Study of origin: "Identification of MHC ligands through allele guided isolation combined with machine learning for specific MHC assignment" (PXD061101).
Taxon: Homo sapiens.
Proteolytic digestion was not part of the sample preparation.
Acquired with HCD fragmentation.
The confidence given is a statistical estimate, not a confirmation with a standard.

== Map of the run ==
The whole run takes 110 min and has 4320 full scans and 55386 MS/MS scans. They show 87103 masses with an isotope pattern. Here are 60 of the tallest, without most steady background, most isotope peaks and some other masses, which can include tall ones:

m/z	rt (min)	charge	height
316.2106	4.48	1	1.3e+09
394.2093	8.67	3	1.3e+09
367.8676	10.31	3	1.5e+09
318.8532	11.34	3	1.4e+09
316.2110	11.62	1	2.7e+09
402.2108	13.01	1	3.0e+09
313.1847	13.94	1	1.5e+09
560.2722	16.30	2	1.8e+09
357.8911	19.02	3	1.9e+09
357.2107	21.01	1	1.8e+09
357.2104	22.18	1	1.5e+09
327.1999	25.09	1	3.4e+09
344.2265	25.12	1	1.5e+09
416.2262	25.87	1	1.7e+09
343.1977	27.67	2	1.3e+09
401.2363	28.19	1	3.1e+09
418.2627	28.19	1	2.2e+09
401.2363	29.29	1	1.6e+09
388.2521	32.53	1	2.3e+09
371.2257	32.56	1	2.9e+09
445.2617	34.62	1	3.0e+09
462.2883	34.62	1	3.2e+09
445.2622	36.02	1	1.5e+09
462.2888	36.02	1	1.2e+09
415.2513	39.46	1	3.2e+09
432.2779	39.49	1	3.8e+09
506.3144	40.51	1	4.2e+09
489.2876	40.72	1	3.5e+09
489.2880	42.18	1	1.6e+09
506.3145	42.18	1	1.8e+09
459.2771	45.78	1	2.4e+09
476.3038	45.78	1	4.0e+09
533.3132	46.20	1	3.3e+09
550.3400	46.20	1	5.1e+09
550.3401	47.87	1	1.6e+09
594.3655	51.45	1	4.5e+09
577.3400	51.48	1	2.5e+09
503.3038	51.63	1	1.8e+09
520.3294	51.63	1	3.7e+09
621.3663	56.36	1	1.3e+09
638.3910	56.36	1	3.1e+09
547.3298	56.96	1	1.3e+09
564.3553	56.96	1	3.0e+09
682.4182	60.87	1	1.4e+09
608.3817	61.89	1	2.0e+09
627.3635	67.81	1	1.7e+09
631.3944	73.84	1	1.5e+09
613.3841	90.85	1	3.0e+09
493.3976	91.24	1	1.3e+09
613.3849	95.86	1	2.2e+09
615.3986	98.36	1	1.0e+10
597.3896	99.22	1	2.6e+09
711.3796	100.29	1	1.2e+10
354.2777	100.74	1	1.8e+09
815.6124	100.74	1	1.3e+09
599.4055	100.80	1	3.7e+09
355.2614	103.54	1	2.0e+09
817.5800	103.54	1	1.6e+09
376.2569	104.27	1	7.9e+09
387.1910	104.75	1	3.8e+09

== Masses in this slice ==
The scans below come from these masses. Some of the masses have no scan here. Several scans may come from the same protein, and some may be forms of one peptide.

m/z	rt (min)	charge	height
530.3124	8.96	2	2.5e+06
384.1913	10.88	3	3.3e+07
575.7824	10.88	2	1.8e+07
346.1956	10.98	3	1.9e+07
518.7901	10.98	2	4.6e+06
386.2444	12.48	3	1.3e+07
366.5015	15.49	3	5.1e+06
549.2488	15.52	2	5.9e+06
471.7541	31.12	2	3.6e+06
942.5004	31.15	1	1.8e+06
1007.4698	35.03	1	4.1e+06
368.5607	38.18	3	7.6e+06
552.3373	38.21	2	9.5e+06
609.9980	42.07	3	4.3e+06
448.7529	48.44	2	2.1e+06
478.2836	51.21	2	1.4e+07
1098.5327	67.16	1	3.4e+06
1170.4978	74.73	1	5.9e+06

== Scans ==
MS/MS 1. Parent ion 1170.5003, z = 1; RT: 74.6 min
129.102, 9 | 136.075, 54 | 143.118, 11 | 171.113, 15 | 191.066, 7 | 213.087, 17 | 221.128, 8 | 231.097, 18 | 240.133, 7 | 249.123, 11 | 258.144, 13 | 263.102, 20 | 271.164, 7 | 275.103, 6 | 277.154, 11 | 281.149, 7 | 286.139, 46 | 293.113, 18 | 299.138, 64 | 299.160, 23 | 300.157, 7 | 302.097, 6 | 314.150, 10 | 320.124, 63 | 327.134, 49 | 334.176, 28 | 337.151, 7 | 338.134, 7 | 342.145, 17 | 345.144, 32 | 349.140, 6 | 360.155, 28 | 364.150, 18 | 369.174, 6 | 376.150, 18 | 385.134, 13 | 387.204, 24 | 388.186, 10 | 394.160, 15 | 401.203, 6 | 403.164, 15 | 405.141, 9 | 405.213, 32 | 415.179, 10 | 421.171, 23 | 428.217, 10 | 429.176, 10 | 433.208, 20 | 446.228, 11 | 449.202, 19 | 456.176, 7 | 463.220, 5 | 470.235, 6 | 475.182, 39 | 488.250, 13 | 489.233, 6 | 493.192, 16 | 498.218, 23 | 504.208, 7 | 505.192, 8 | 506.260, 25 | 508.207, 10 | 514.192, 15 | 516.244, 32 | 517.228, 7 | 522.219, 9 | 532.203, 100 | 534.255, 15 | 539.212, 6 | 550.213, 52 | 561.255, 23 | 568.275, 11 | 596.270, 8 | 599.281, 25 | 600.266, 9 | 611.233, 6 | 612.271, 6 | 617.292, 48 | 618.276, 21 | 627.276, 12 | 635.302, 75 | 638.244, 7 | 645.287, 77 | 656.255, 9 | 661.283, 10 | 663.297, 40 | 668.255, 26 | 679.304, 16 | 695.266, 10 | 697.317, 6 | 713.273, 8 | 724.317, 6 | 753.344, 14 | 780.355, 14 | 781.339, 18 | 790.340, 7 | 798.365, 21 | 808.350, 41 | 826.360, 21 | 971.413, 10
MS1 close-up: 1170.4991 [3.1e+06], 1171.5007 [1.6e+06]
Suggested sequence: ETFDGIYYY
Confidence in the match: 75%
Competing matches: ETFDGLYYY - 20%
The sequence fits with Ile and with Leu.
From: Otogelin-like protein (OTOGL, Q3ZCN5) (or a close relative)
Annotated peaks for the leading candidate:
| m/z | ion |
|---|---|
| 136.075 | immonium Y |
| 231.097 | b2 |
| 286.139 | int. DGI |
| 320.124 | int. FDG |
| 327.134 | y2-H2O |
| 334.176 | int. GIY |
| 345.144 | y2 |
| 364.150 | int. TFD |
| 421.171 | int. TFDG |
| 433.208 | int. FDGI |
| 449.202 | int. DGIY |
| 475.182 | b4-H2O |
| 493.192 | b4 |
| 508.207 | y3 |
| 522.219 | a5 |
| 532.203 | b5-H2O |
| 550.213 | b5 |
| 635.302 | a6 |
| 645.287 | b6-H2O |
| 663.297 | b6 |
| 798.365 | a7 |
| 808.350 | b7-H2O |
| 826.360 | b7 |
| 971.413 | b8-H2O |

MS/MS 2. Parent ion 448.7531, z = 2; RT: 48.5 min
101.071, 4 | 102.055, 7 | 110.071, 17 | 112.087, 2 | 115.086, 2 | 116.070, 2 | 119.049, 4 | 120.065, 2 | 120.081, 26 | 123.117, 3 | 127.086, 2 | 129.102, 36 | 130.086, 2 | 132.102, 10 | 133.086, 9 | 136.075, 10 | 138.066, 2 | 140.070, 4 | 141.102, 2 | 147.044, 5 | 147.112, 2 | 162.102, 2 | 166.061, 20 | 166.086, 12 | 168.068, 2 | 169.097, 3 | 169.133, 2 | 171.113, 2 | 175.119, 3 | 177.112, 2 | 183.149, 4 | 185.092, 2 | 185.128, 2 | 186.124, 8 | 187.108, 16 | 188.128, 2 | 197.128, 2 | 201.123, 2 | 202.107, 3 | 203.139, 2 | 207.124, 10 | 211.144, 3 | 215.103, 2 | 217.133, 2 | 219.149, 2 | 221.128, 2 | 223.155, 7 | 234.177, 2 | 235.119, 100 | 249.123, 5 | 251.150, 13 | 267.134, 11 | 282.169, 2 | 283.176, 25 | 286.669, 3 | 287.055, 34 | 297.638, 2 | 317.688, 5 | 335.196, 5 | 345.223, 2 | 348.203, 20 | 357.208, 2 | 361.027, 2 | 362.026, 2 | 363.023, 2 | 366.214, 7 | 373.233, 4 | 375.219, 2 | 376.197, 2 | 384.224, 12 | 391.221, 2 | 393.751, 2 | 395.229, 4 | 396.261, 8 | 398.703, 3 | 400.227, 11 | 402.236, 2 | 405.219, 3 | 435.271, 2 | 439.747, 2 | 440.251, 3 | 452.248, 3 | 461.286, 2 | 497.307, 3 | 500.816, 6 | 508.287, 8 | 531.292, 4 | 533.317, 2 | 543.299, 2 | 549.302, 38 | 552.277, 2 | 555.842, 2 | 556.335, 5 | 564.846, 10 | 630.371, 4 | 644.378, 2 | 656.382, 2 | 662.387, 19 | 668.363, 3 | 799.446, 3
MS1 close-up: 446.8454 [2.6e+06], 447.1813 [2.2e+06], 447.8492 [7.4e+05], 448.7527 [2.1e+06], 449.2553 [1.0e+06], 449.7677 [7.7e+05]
Suggested sequence: PHLPGKTF
Confidence in the match: 99%
From: Deubiquitinating protein VCPIP1 (VCPIP1, Q96JH7)
Annotated peaks:
| m/z | ion |
|---|---|
| 110.071 | immonium H |
| 120.081 | immonium F |
| 166.086 | y1 |
| 183.149 | int. LP-CO |
| 186.124 | int. GK |
| 207.124 | a2 |
| 211.144 | int. LP |
| 223.155 | int. HL-CO |
| 235.119 | b2 |
| 249.123 | y2-H2O |
| 251.150 | int. HL |
| 267.134 | y2 |
| 283.176 | int. PGK |
| 348.203 | b3 |
| 357.208 | b7-H2O²⁺ |
| 366.214 | b7²⁺ |
| 384.224 | int. PGKT |
| 391.221 | y7-H2O²⁺ |
| 395.229 | y3 |
| 396.261 | int. LPGK |
| 400.227 | y7²⁺ |
| 439.747 | prec-H2O²⁺ |
| 452.248 | y4 |
| 531.292 | y5-H2O |
| 549.302 | y5 |
| 630.371 | b6 |
| 644.378 | y6-H2O |
| 662.387 | y6 |
| 799.446 | y7 |

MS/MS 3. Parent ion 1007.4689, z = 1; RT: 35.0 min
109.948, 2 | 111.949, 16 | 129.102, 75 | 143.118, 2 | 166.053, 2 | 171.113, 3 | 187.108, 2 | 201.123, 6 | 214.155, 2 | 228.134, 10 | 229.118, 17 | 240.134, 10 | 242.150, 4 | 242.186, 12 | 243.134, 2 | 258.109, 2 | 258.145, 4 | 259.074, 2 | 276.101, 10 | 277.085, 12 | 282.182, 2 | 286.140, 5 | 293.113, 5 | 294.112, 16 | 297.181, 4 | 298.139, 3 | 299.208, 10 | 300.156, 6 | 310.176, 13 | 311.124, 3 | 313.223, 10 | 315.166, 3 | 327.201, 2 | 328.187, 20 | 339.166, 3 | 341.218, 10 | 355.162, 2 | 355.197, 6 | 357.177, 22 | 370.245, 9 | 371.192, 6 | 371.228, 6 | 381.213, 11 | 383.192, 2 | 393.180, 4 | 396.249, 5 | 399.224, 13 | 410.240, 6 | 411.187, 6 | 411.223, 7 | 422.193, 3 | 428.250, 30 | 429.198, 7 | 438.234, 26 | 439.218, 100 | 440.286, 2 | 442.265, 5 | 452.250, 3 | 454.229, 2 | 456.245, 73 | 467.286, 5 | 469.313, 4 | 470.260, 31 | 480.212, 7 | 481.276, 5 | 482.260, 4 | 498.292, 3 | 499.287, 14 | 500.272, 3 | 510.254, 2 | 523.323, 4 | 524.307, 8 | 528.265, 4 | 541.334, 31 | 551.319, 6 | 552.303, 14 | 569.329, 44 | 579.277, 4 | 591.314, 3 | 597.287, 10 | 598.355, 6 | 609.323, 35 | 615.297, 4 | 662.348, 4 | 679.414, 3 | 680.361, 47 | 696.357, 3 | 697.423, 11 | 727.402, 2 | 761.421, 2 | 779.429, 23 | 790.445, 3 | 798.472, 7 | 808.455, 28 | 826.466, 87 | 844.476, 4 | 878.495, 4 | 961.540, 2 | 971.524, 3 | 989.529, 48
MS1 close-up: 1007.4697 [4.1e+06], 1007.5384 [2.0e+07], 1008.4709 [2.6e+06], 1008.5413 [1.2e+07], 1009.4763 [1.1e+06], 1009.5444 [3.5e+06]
Suggested sequence: EIADVSVQM[Oxidation]
Confidence in the match: 90%
From: Protein ILRUN (ILRUN, Q9H6K1)
Annotated peaks:
| m/z | ion |
|---|---|
| 166.053 | y1 |
| 243.134 | b2 |
| 276.101 | y2-H2O |
| 294.112 | y2 |
| 393.180 | y3 |
| 411.187 | b4-H2O |
| 429.198 | b4 |
| 480.212 | y4 |
| 500.272 | a5 |
| 510.254 | b5-H2O |
| 528.265 | b5 |
| 579.277 | y5 |
| 597.287 | b6-H2O |
| 615.297 | b6 |
| 696.357 | b7-H2O |

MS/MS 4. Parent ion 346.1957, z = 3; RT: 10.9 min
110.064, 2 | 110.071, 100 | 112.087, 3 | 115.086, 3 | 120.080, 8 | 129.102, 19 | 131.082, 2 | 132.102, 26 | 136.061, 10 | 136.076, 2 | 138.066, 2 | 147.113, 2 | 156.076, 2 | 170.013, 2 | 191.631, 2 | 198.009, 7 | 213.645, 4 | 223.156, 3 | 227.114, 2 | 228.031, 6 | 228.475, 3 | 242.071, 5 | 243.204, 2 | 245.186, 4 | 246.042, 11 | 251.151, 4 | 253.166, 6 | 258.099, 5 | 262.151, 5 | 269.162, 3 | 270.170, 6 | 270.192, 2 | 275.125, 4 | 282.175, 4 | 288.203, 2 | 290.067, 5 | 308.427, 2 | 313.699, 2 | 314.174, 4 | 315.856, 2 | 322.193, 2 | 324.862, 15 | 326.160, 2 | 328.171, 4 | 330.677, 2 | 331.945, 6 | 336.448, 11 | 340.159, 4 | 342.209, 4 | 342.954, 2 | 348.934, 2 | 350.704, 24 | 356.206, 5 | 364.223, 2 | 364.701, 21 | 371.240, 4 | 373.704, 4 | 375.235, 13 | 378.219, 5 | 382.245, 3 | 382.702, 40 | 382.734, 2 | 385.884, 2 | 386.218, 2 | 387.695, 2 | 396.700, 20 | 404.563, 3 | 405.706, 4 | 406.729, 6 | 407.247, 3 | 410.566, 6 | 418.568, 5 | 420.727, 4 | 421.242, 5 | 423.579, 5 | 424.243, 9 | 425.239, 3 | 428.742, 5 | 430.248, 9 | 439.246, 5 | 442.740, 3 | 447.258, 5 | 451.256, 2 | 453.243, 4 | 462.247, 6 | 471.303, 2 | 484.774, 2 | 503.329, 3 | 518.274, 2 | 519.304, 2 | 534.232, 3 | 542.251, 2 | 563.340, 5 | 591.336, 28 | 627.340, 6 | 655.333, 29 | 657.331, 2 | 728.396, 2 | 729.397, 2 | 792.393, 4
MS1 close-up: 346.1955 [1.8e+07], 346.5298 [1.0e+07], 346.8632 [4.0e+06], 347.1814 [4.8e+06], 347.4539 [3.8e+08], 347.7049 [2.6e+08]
Suggested sequence: LRTM[Oxidation]HHLL
Confidence in the match: 99%
From: Multifunctional methyltransferase subunit TRM112-like protein (TRMT112, Q9UI30)
Annotated peaks:
| m/z | ion |
|---|---|
| 110.071 | immonium H |
| 112.087 | immonium R-NH3 |
| 132.102 | y1 |
| 245.186 | y2 |
| 253.166 | b2-NH3 |
| 270.192 | b2 |
| 324.862 | prec-CH4SO³⁺ |
| 328.171 | b5²⁺ |
| 371.240 | b3 |
| 382.245 | y3 |
| 387.695 | b6-H2O²⁺ |
| 396.700 | b6²⁺ |
| 430.248 | y7-CH4SO²⁺ |
| 453.243 | b7²⁺ |
| 462.247 | y7²⁺ |
| 518.274 | b4 |
| 519.304 | y4 |
| 542.251 | int. RTM[Oxidation]H |
| 591.336 | b5-CH4SO |
| 627.340 | a5 |
| 655.333 | b5 |
| 728.396 | b6-CH4SO |
| 792.393 | b6 |

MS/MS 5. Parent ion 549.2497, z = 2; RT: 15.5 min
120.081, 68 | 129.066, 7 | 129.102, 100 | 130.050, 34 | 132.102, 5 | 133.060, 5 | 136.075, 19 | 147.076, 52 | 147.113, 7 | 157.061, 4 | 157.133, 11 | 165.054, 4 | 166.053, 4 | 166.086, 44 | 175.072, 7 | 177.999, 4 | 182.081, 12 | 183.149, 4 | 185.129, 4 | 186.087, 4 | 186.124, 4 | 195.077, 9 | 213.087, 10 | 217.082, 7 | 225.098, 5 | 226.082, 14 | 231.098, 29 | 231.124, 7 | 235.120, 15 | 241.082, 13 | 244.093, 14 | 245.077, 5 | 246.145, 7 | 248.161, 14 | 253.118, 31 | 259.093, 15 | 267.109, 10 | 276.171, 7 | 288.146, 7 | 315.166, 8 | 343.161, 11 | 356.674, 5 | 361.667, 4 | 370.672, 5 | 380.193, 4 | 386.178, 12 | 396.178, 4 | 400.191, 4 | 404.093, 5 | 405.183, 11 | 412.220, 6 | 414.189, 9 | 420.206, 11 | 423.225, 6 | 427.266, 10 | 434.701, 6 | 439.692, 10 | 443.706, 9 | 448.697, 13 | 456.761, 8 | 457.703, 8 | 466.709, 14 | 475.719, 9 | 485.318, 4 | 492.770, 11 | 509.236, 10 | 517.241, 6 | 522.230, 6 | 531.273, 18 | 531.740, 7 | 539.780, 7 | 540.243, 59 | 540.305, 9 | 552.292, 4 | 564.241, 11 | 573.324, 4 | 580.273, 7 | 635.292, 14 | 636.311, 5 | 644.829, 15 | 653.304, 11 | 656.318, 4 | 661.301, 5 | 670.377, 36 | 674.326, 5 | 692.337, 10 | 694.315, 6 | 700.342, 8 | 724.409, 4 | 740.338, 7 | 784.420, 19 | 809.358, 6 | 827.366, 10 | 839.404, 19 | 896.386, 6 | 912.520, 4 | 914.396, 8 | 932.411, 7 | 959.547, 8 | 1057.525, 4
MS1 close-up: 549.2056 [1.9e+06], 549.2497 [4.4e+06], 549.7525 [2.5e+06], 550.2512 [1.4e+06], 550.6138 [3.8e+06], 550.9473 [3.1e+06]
Suggested sequence: EEFKHSSSF
Confidence in the match: 99%
From: Otogelin-like protein (OTOGL, Q3ZCN5)
Annotated peaks:
| m/z | ion |
|---|---|
| 120.081 | immonium F |
| 166.086 | y1 |
| 231.098 | a2 |
| 241.082 | b2-H2O |
| 253.118 | y2 |
| 259.093 | b2 |
| 370.672 | b6-H2O²⁺ |
| 414.189 | b7-H2O²⁺ |
| 420.206 | y7²⁺ |
| 457.703 | b8-H2O²⁺ |
| 466.709 | b8²⁺ |
| 475.719 | y8-H2O²⁺ |
| 540.243 | prec-H2O²⁺ |
| 564.241 | y5 |
| 653.304 | b5-H2O |
| 674.326 | y6-H2O |
| 692.337 | y6 |
| 740.338 | b6-H2O |
| 827.366 | b7-H2O |
| 839.404 | y7 |
| 914.396 | b8-H2O |
| 932.411 | b8 |

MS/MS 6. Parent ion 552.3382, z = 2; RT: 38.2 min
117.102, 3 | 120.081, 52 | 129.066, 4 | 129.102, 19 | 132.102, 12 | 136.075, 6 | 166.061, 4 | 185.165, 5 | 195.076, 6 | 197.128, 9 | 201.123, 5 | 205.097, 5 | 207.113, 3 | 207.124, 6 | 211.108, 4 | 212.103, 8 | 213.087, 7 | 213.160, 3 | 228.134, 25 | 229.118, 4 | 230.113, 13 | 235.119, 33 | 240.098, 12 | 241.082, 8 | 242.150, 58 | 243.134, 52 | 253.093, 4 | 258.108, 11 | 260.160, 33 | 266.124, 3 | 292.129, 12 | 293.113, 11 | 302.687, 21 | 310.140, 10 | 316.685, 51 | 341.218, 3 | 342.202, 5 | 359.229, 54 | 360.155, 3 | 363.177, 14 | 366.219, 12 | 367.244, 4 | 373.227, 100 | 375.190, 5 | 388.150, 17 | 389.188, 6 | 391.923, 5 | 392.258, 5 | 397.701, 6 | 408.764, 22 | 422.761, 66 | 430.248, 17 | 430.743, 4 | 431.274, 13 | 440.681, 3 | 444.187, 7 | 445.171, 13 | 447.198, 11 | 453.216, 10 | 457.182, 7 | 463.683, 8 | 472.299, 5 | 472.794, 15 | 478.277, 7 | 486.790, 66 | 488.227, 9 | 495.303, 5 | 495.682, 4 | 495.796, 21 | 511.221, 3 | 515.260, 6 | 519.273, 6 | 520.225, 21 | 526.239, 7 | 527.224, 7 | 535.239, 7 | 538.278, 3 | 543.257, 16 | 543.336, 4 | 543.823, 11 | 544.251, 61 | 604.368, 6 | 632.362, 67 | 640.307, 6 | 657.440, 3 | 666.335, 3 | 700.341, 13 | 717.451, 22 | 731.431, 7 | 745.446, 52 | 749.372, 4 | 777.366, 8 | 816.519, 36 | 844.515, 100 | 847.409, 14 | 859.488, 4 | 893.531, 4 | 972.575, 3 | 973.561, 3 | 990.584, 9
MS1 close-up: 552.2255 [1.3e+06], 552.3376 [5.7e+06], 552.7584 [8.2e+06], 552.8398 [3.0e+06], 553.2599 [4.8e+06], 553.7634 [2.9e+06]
Suggested sequence: LPRQHLVQL
Confidence in the match: 99%
From: RING finger protein 145 (RNF145, Q96MT1)
Annotated peaks:
| m/z | ion |
|---|---|
| 132.102 | y1 |
| 185.165 | int. LV-CO |
| 213.160 | int. LV |
| 228.134 | int. VQ |
| 242.150 | y2-H2O |
| 243.134 | y2-NH3 |
| 260.160 | y2 |
| 266.124 | int. QH |
| 316.685 | b5²⁺ |
| 341.218 | y3-H2O |
| 342.202 | y3-NH3 |
| 359.229 | y3 |
| 367.244 | b3 |
| 373.227 | b6²⁺ |
| 422.761 | b7²⁺ |
| 478.277 | b4-NH3 |
| 486.790 | b8²⁺ |
| 495.303 | b4 |
| 495.796 | y8²⁺ |
| 543.336 | prec-H2O²⁺ |
| 543.823 | prec-NH3²⁺ |
| 604.368 | a5 |
| 632.362 | b5 |
| 717.451 | a6 |
| 731.431 | int. PRQHLV |
| 745.446 | b6 |
| 816.519 | a7 |
| 844.515 | b7 |
| 893.531 | y7 |
| 972.575 | b8 |
| 973.561 | y8-NH3 |
| 990.584 | y8 |
Likely also present: QEFGVPHQY (2+, m/z 552.76): b2 258.108, y2 310.140, y3 447.198, y4 544.251, y6 700.341, y7 847.409

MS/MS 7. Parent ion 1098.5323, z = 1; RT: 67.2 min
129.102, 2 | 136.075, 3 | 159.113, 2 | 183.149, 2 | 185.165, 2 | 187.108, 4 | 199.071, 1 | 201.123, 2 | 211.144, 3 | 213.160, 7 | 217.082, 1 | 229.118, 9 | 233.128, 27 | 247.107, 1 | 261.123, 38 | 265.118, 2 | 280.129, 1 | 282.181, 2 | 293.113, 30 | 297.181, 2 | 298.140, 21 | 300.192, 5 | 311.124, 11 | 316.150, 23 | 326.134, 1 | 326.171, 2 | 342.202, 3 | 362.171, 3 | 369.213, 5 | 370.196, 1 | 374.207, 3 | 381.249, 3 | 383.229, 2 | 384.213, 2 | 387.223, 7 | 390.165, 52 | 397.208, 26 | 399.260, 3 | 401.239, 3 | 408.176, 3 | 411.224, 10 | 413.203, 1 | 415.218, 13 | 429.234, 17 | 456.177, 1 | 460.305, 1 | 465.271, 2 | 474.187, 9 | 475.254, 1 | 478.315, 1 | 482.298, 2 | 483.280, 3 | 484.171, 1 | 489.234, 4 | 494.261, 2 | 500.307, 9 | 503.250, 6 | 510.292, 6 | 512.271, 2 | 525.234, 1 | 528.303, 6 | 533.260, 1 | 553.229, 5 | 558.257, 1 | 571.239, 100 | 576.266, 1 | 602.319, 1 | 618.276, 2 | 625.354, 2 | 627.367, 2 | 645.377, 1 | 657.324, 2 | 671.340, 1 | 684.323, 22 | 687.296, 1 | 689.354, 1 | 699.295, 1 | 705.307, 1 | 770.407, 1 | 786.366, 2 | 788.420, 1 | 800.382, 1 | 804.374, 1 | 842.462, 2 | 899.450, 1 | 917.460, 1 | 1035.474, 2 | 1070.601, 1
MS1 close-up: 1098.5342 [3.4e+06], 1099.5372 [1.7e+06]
Suggested sequence: VESVLPYEY
Confidence in the match: 99%
From: Transmembrane 9 superfamily member 2 (TM9SF2, Q99805)
Annotated peaks:
| m/z | ion |
|---|---|
| 136.075 | immonium Y |
| 159.113 | int. SV-CO |
| 183.149 | int. LP-CO |
| 185.165 | int. VL-CO |
| 187.108 | int. SV |
| 199.071 | int. ES-H2O |
| 201.123 | a2 |
| 211.144 | int. LP |
| 213.160 | int. VL |
| 217.082 | int. ES |
| 229.118 | b2 |
| 233.128 | int. PY-CO |
| 261.123 | int. PY |
| 282.181 | int. SVL-H2O |
| 293.113 | y2-H2O |
| 300.192 | int. SVL |
| 311.124 | y2 |
| 316.150 | b3 |
| 374.207 | int. LPY |
| 387.223 | a4 |
| 390.165 | int. PYE |
| 397.208 | b4-H2O |
| 415.218 | b4 |
| 429.234 | int. ESVL |
| 456.177 | y3-H2O |
| 474.187 | y3 |
| 500.307 | a5 |
| 503.250 | int. LPYE |
| 510.292 | b5-H2O |
| 528.303 | b5 |
| 553.229 | y4-H2O |
| 571.239 | y4 |
| 625.354 | b6 |
| 684.323 | y5 |
| 770.407 | b7-H2O |
| 788.420 | b7 |
| 899.450 | b8-H2O |
| 917.460 | b8 |

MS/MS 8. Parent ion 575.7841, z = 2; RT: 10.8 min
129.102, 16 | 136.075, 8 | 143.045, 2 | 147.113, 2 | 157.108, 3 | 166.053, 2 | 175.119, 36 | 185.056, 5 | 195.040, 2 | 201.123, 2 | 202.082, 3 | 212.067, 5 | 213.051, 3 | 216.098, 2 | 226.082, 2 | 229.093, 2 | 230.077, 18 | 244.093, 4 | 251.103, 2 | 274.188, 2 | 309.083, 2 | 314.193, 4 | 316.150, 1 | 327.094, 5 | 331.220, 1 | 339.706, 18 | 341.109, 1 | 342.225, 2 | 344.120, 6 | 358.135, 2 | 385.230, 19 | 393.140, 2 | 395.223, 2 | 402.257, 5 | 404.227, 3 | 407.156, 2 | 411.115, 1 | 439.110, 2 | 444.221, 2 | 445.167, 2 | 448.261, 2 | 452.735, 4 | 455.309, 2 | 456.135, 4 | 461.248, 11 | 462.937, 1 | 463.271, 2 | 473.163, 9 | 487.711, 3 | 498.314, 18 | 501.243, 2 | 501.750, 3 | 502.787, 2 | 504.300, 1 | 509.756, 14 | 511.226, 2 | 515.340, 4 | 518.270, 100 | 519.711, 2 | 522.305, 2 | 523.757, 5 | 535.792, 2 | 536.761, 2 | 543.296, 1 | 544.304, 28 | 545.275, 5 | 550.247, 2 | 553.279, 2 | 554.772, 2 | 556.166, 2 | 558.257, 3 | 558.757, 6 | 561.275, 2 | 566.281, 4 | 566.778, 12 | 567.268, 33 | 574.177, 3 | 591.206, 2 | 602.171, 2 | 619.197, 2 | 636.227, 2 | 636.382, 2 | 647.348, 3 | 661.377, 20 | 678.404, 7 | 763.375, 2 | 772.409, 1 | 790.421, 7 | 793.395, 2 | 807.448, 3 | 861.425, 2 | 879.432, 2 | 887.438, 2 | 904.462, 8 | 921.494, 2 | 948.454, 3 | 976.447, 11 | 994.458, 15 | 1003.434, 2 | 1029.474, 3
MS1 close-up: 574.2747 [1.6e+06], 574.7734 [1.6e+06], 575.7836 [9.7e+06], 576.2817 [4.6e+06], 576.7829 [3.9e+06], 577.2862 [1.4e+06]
Suggested sequence: DNNEYIARR
Confidence in the match: 99%
From: RING finger protein 145 (RNF145, Q96MT1)
Annotated peaks:
| m/z | ion |
|---|---|
| 136.075 | immonium Y |
| 157.108 | y1-H2O |
| 175.119 | y1 |
| 202.082 | a2 |
| 212.067 | b2-H2O |
| 213.051 | b2-NH3 |
| 216.098 | int. NE-CO |
| 226.082 | int. NE-H2O |
| 229.093 | int. NN |
| 230.077 | b2 |
| 244.093 | int. NE |
| 314.193 | y2-NH3 |
| 327.094 | b3-NH3 |
| 331.220 | y2 |
| 339.706 | y5²⁺ |
| 344.120 | b3 |
| 358.135 | int. NNE |
| 385.230 | y3-NH3 |
| 395.223 | y6-H2O²⁺ |
| 402.257 | y3 |
| 404.227 | y6²⁺ |
| 407.156 | int. NEY |
| 445.167 | a4 |
| 452.735 | y7-NH3²⁺ |
| 456.135 | b4-NH3 |
| 461.248 | y7²⁺ |
| 473.163 | b4 |
| 498.314 | y4-NH3 |
| 509.756 | y8-NH3²⁺ |
| 515.340 | y4 |
| 518.270 | y8²⁺ |
| 566.778 | prec-H2O²⁺ |
| 567.268 | prec-NH3²⁺ |
| 619.197 | b5-NH3 |
| 636.227 | b5 |
| 661.377 | y5-NH3 |
| 678.404 | y5 |
| 790.421 | y6-NH3 |
| 807.448 | y6 |
| 904.462 | y7-NH3 |
| 921.494 | y7 |
| 948.454 | a8 |
| 976.447 | b8 |

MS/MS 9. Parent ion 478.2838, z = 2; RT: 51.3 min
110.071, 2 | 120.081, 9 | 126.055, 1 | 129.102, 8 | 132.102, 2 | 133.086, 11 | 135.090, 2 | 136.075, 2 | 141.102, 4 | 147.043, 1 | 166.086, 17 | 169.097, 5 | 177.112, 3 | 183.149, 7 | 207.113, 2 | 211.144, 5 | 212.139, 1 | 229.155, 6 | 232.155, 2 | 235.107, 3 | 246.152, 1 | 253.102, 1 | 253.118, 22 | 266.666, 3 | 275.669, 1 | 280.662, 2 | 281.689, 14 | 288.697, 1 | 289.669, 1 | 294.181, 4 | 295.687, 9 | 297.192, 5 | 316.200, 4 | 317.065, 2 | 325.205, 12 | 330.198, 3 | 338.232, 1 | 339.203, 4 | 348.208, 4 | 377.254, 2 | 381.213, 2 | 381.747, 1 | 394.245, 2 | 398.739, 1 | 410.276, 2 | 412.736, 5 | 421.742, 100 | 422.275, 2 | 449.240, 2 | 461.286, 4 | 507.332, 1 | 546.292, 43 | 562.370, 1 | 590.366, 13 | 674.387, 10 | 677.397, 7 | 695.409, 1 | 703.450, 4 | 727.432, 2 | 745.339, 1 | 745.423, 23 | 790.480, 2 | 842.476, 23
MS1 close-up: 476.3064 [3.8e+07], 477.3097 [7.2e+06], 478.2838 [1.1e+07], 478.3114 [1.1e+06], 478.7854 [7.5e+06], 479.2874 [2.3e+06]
Suggested sequence: IPAKPPVSF
Confidence in the match: 99%
From: Thioredoxin domain-containing protein 11 (TXNDC11, Q6PKC3)
Annotated peaks:
| m/z | ion |
|---|---|
| 120.081 | immonium F |
| 141.102 | int. PA-CO |
| 166.086 | y1 |
| 169.097 | int. PA |
| 183.149 | a2 |
| 211.144 | b2 |
| 235.107 | y2-H2O |
| 253.118 | y2 |
| 294.181 | b6-NH3²⁺ |
| 297.192 | int. PAK |
| 381.213 | int. PPVS |
| 394.245 | int. PAKP |
| 410.276 | b4 |
| 412.736 | y8-H2O²⁺ |
| 421.742 | y8²⁺ |
| 422.275 | int. KPPV |
| 449.240 | y4 |
| 507.332 | b5 |
| 546.292 | y5 |
| 590.366 | int. PAKPPV |
| 674.387 | y6 |
| 703.450 | b7 |
| 745.423 | y7 |
| 790.480 | b8 |
| 842.476 | y8 |

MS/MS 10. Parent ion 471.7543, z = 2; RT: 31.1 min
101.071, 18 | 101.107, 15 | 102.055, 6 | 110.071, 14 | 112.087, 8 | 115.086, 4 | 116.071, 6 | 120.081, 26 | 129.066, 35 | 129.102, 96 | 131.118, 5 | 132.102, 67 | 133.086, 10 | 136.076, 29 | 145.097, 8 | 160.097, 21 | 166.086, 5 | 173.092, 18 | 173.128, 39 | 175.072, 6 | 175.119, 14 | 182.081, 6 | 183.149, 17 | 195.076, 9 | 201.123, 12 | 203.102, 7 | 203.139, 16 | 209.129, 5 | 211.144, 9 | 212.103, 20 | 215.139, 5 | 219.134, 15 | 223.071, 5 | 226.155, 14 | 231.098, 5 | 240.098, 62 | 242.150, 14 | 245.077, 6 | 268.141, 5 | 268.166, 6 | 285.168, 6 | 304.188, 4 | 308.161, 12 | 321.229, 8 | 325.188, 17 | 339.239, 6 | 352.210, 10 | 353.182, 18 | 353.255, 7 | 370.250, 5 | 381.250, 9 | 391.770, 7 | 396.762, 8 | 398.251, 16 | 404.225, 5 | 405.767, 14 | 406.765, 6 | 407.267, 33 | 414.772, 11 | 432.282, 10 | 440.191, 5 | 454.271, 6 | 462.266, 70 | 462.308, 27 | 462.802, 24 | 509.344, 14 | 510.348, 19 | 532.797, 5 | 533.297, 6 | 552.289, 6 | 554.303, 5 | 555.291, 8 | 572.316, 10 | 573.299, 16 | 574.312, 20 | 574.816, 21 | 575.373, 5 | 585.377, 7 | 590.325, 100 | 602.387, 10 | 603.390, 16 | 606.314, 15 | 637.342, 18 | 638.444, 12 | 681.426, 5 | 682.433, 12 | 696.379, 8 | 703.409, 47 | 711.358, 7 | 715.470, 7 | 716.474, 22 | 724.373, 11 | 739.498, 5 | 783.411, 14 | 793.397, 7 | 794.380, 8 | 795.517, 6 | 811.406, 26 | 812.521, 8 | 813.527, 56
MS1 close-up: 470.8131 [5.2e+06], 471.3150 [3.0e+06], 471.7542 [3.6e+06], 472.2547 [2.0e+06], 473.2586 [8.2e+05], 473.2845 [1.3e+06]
Suggested sequence: [Gln->pyro-Glu]-QQIQRSSL
Confidence in the match: 99%
From: RING finger protein 145 (RNF145, Q96MT1)
Annotated peaks:
| m/z | ion |
|---|---|
| 101.071 | immonium Q |
| 112.087 | immonium R-NH3 |
| 132.102 | y1 |
| 201.123 | y2-H2O |
| 212.103 | a2 |
| 219.134 | y2 |
| 223.071 | b2-NH3 |
| 240.098 | b2 |
| 325.188 | a3 |
| 352.210 | y6²⁺ |
| 353.182 | b3 |
| 398.251 | int. IQR |
| 462.266 | y4 |
| 572.316 | y5-H2O |
| 573.299 | y5-NH3 |
| 590.325 | y5 |
| 637.342 | b5 |
| 696.379 | a6 |
| 703.409 | y6 |
| 724.373 | b6 |
| 783.411 | a7 |
| 793.397 | b7-H2O |
| 794.380 | b7-NH3 |
| 811.406 | b7 |
Likely also present: KPLGIKTAL (2+, m/z 470.81): y2 203.139, b2 226.155, y3 304.188, b3 339.239, y4 432.282, b5 509.344, y6 602.387, y7 715.470, y8 812.521

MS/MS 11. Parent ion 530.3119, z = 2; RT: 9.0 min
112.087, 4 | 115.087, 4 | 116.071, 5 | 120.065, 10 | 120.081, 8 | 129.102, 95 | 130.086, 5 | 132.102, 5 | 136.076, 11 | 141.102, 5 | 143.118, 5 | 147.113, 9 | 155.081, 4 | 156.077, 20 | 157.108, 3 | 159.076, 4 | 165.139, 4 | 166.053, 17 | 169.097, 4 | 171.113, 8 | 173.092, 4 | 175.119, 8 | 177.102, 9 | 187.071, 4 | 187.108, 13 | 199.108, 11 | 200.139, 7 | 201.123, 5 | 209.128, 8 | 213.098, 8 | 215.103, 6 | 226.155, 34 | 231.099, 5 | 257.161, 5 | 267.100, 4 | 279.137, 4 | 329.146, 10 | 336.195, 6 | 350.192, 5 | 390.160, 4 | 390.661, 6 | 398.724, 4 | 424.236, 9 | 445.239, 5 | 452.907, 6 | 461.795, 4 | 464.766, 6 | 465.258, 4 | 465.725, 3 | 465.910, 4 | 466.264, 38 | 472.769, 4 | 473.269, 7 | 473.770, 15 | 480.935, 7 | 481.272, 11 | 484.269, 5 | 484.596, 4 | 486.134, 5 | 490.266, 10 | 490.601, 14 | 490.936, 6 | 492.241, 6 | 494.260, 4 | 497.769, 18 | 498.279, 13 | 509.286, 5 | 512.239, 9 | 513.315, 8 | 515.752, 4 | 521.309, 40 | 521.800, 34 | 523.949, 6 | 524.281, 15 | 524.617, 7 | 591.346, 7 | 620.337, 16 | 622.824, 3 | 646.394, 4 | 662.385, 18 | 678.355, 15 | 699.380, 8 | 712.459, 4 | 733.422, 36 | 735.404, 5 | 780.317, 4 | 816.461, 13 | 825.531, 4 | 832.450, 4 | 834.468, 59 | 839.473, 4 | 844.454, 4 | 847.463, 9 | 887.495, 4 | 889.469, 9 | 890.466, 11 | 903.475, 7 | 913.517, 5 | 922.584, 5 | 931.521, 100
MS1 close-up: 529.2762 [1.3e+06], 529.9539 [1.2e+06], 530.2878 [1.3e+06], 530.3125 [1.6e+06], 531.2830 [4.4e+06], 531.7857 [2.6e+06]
Suggested sequence: KPTAATRTTL
Confidence in the match: 99%
From: Leukocyte receptor cluster member 9 (LENG9, Q96B70)
Annotated peaks:
| m/z | ion |
|---|---|
| 112.087 | immonium R-NH3 |
| 132.102 | y1 |
| 209.128 | b2-NH3 |
| 226.155 | b2 |
| 464.766 | b9²⁺ |
| 466.264 | y9²⁺ |
| 473.269 | y4-NH3 |
| 521.309 | prec-H2O²⁺ |
| 521.800 | prec-NH3²⁺ |
| 591.346 | y5 |
| 662.385 | y6 |
| 733.422 | y7 |
| 816.461 | y8-H2O |
| 834.468 | y8 |
| 913.517 | y9-H2O |
| 931.521 | y9 |

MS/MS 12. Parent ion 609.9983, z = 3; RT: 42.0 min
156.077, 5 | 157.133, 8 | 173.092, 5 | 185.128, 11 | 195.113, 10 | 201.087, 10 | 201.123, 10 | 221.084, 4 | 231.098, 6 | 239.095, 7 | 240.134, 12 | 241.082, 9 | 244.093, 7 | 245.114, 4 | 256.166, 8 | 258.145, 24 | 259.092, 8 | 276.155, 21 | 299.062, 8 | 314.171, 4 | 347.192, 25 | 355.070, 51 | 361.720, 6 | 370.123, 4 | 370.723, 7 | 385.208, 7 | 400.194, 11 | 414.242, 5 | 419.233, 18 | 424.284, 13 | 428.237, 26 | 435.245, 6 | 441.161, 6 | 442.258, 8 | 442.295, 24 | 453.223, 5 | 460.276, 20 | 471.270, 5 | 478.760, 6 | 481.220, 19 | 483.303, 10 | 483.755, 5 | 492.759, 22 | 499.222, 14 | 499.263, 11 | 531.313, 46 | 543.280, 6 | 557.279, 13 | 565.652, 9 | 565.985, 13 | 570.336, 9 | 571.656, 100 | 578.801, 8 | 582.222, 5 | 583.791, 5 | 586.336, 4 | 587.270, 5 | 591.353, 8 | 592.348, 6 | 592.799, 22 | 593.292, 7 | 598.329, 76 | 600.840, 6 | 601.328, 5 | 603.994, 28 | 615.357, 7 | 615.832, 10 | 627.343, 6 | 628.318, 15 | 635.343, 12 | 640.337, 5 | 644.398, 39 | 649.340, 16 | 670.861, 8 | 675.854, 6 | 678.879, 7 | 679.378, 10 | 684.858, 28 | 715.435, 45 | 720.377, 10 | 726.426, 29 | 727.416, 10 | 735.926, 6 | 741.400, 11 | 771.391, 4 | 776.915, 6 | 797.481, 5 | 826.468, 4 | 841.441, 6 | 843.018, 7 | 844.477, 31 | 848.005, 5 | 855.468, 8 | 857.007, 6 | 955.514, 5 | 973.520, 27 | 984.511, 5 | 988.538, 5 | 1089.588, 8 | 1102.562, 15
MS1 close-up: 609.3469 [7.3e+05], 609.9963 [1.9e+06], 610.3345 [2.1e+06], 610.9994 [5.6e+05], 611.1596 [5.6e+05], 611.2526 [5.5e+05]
Suggested sequence: DQRVVKEEEAIALAEK
Confidence in the match: 99%
From: Ras-related protein Rab-27A (RAB27A, P51159)
Annotated peaks:
| m/z | ion |
|---|---|
| 157.133 | int. AI-CO |
| 173.092 | int. EA-CO |
| 185.128 | int. AI |
| 201.087 | int. EA |
| 231.098 | int. EE-CO |
| 241.082 | int. EE-H2O |
| 244.093 | b2 |
| 256.166 | int. AIA |
| 258.145 | y2-H2O |
| 259.092 | int. EE |
| 276.155 | y2 |
| 314.171 | int. EAI |
| 347.192 | y3 |
| 385.208 | int. EAIA |
| 400.194 | b3 |
| 419.233 | b7-H2O²⁺ |
| 428.237 | b7²⁺ |
| 460.276 | y4 |
| 471.270 | a4 |
| 483.303 | int. QRVV |
| 483.755 | b8-H2O²⁺ |
| 492.759 | b8²⁺ |
| 499.263 | b4 |
| 531.313 | y5 |
| 557.279 | b9²⁺ |
| 570.336 | a5 |
| 571.656 | y15³⁺ |
| 583.791 | b10-H2O²⁺ |
| 592.799 | b10²⁺ |
| 598.329 | b5 |
| 603.994 | prec-H2O³⁺ |
| 615.832 | y11²⁺ |
| 640.337 | b11-H2O²⁺ |
| 644.398 | y6 |
| 649.340 | b11²⁺ |
| 675.854 | b12-H2O²⁺ |
| 684.858 | b12²⁺ |
| 715.435 | y7 |
| 726.426 | b6 |
| 741.400 | b13²⁺ |
| 776.915 | b14²⁺ |
| 826.468 | y8-H2O |
| 841.441 | b15²⁺ |
| 844.477 | y8 |
| 855.468 | b7 |
| 955.514 | y9-H2O |
| 973.520 | y9 |
| 984.511 | b8 |
| 1102.562 | y10 |

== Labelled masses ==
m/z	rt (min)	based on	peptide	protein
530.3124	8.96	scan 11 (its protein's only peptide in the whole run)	KPTAATRTTL	LENG9 (rests on one peptide)
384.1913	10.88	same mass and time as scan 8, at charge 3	DNNEYIARR	RNF145
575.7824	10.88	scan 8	DNNEYIARR	RNF145
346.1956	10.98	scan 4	LRTM[Oxidation]HHLL	TRMT112
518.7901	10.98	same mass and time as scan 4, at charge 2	LRTM[Oxidation]HHLL	TRMT112
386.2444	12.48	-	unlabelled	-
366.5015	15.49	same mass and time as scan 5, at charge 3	EEFKHSSSF	OTOGL
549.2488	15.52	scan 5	EEFKHSSSF	OTOGL
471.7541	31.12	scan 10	[Gln->pyro-Glu]-QQIQRSSL	RNF145
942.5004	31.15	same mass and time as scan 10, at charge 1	[Gln->pyro-Glu]-QQIQRSSL	RNF145
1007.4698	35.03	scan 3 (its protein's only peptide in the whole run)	EIADVSVQM[Oxidation]	ILRUN (rests on one peptide)
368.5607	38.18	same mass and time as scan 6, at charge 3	LPRQHLVQL	RNF145
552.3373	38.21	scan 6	LPRQHLVQL	RNF145
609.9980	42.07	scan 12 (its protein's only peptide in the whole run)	DQRVVKEEEAIALAEK	RAB27A (rests on one peptide)
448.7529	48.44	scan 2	PHLPGKTF	VCPIP1
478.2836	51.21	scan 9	IPAKPPVSF	TXNDC11
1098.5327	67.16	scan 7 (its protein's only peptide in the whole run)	VESVLPYEY	TM9SF2 (rests on one peptide)
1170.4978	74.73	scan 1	ETFDGIYYY (I or L uncertain)	OTOGL (or a close relative)

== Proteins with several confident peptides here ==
- Scans 1 and 5: 2 peptides of Otogelin-like protein (OTOGL, Q3ZCN5). These scans cover residues 132-140 and 1349-1357 of its 2353 residues. 1 of the peptides could also come from a close relative.
- Scans 6, 8 and 10: 3 peptides of RING finger protein 145 (RNF145, Q96MT1). These scans cover residues 36-43, 72-80 and 628-636 of its 663 residues.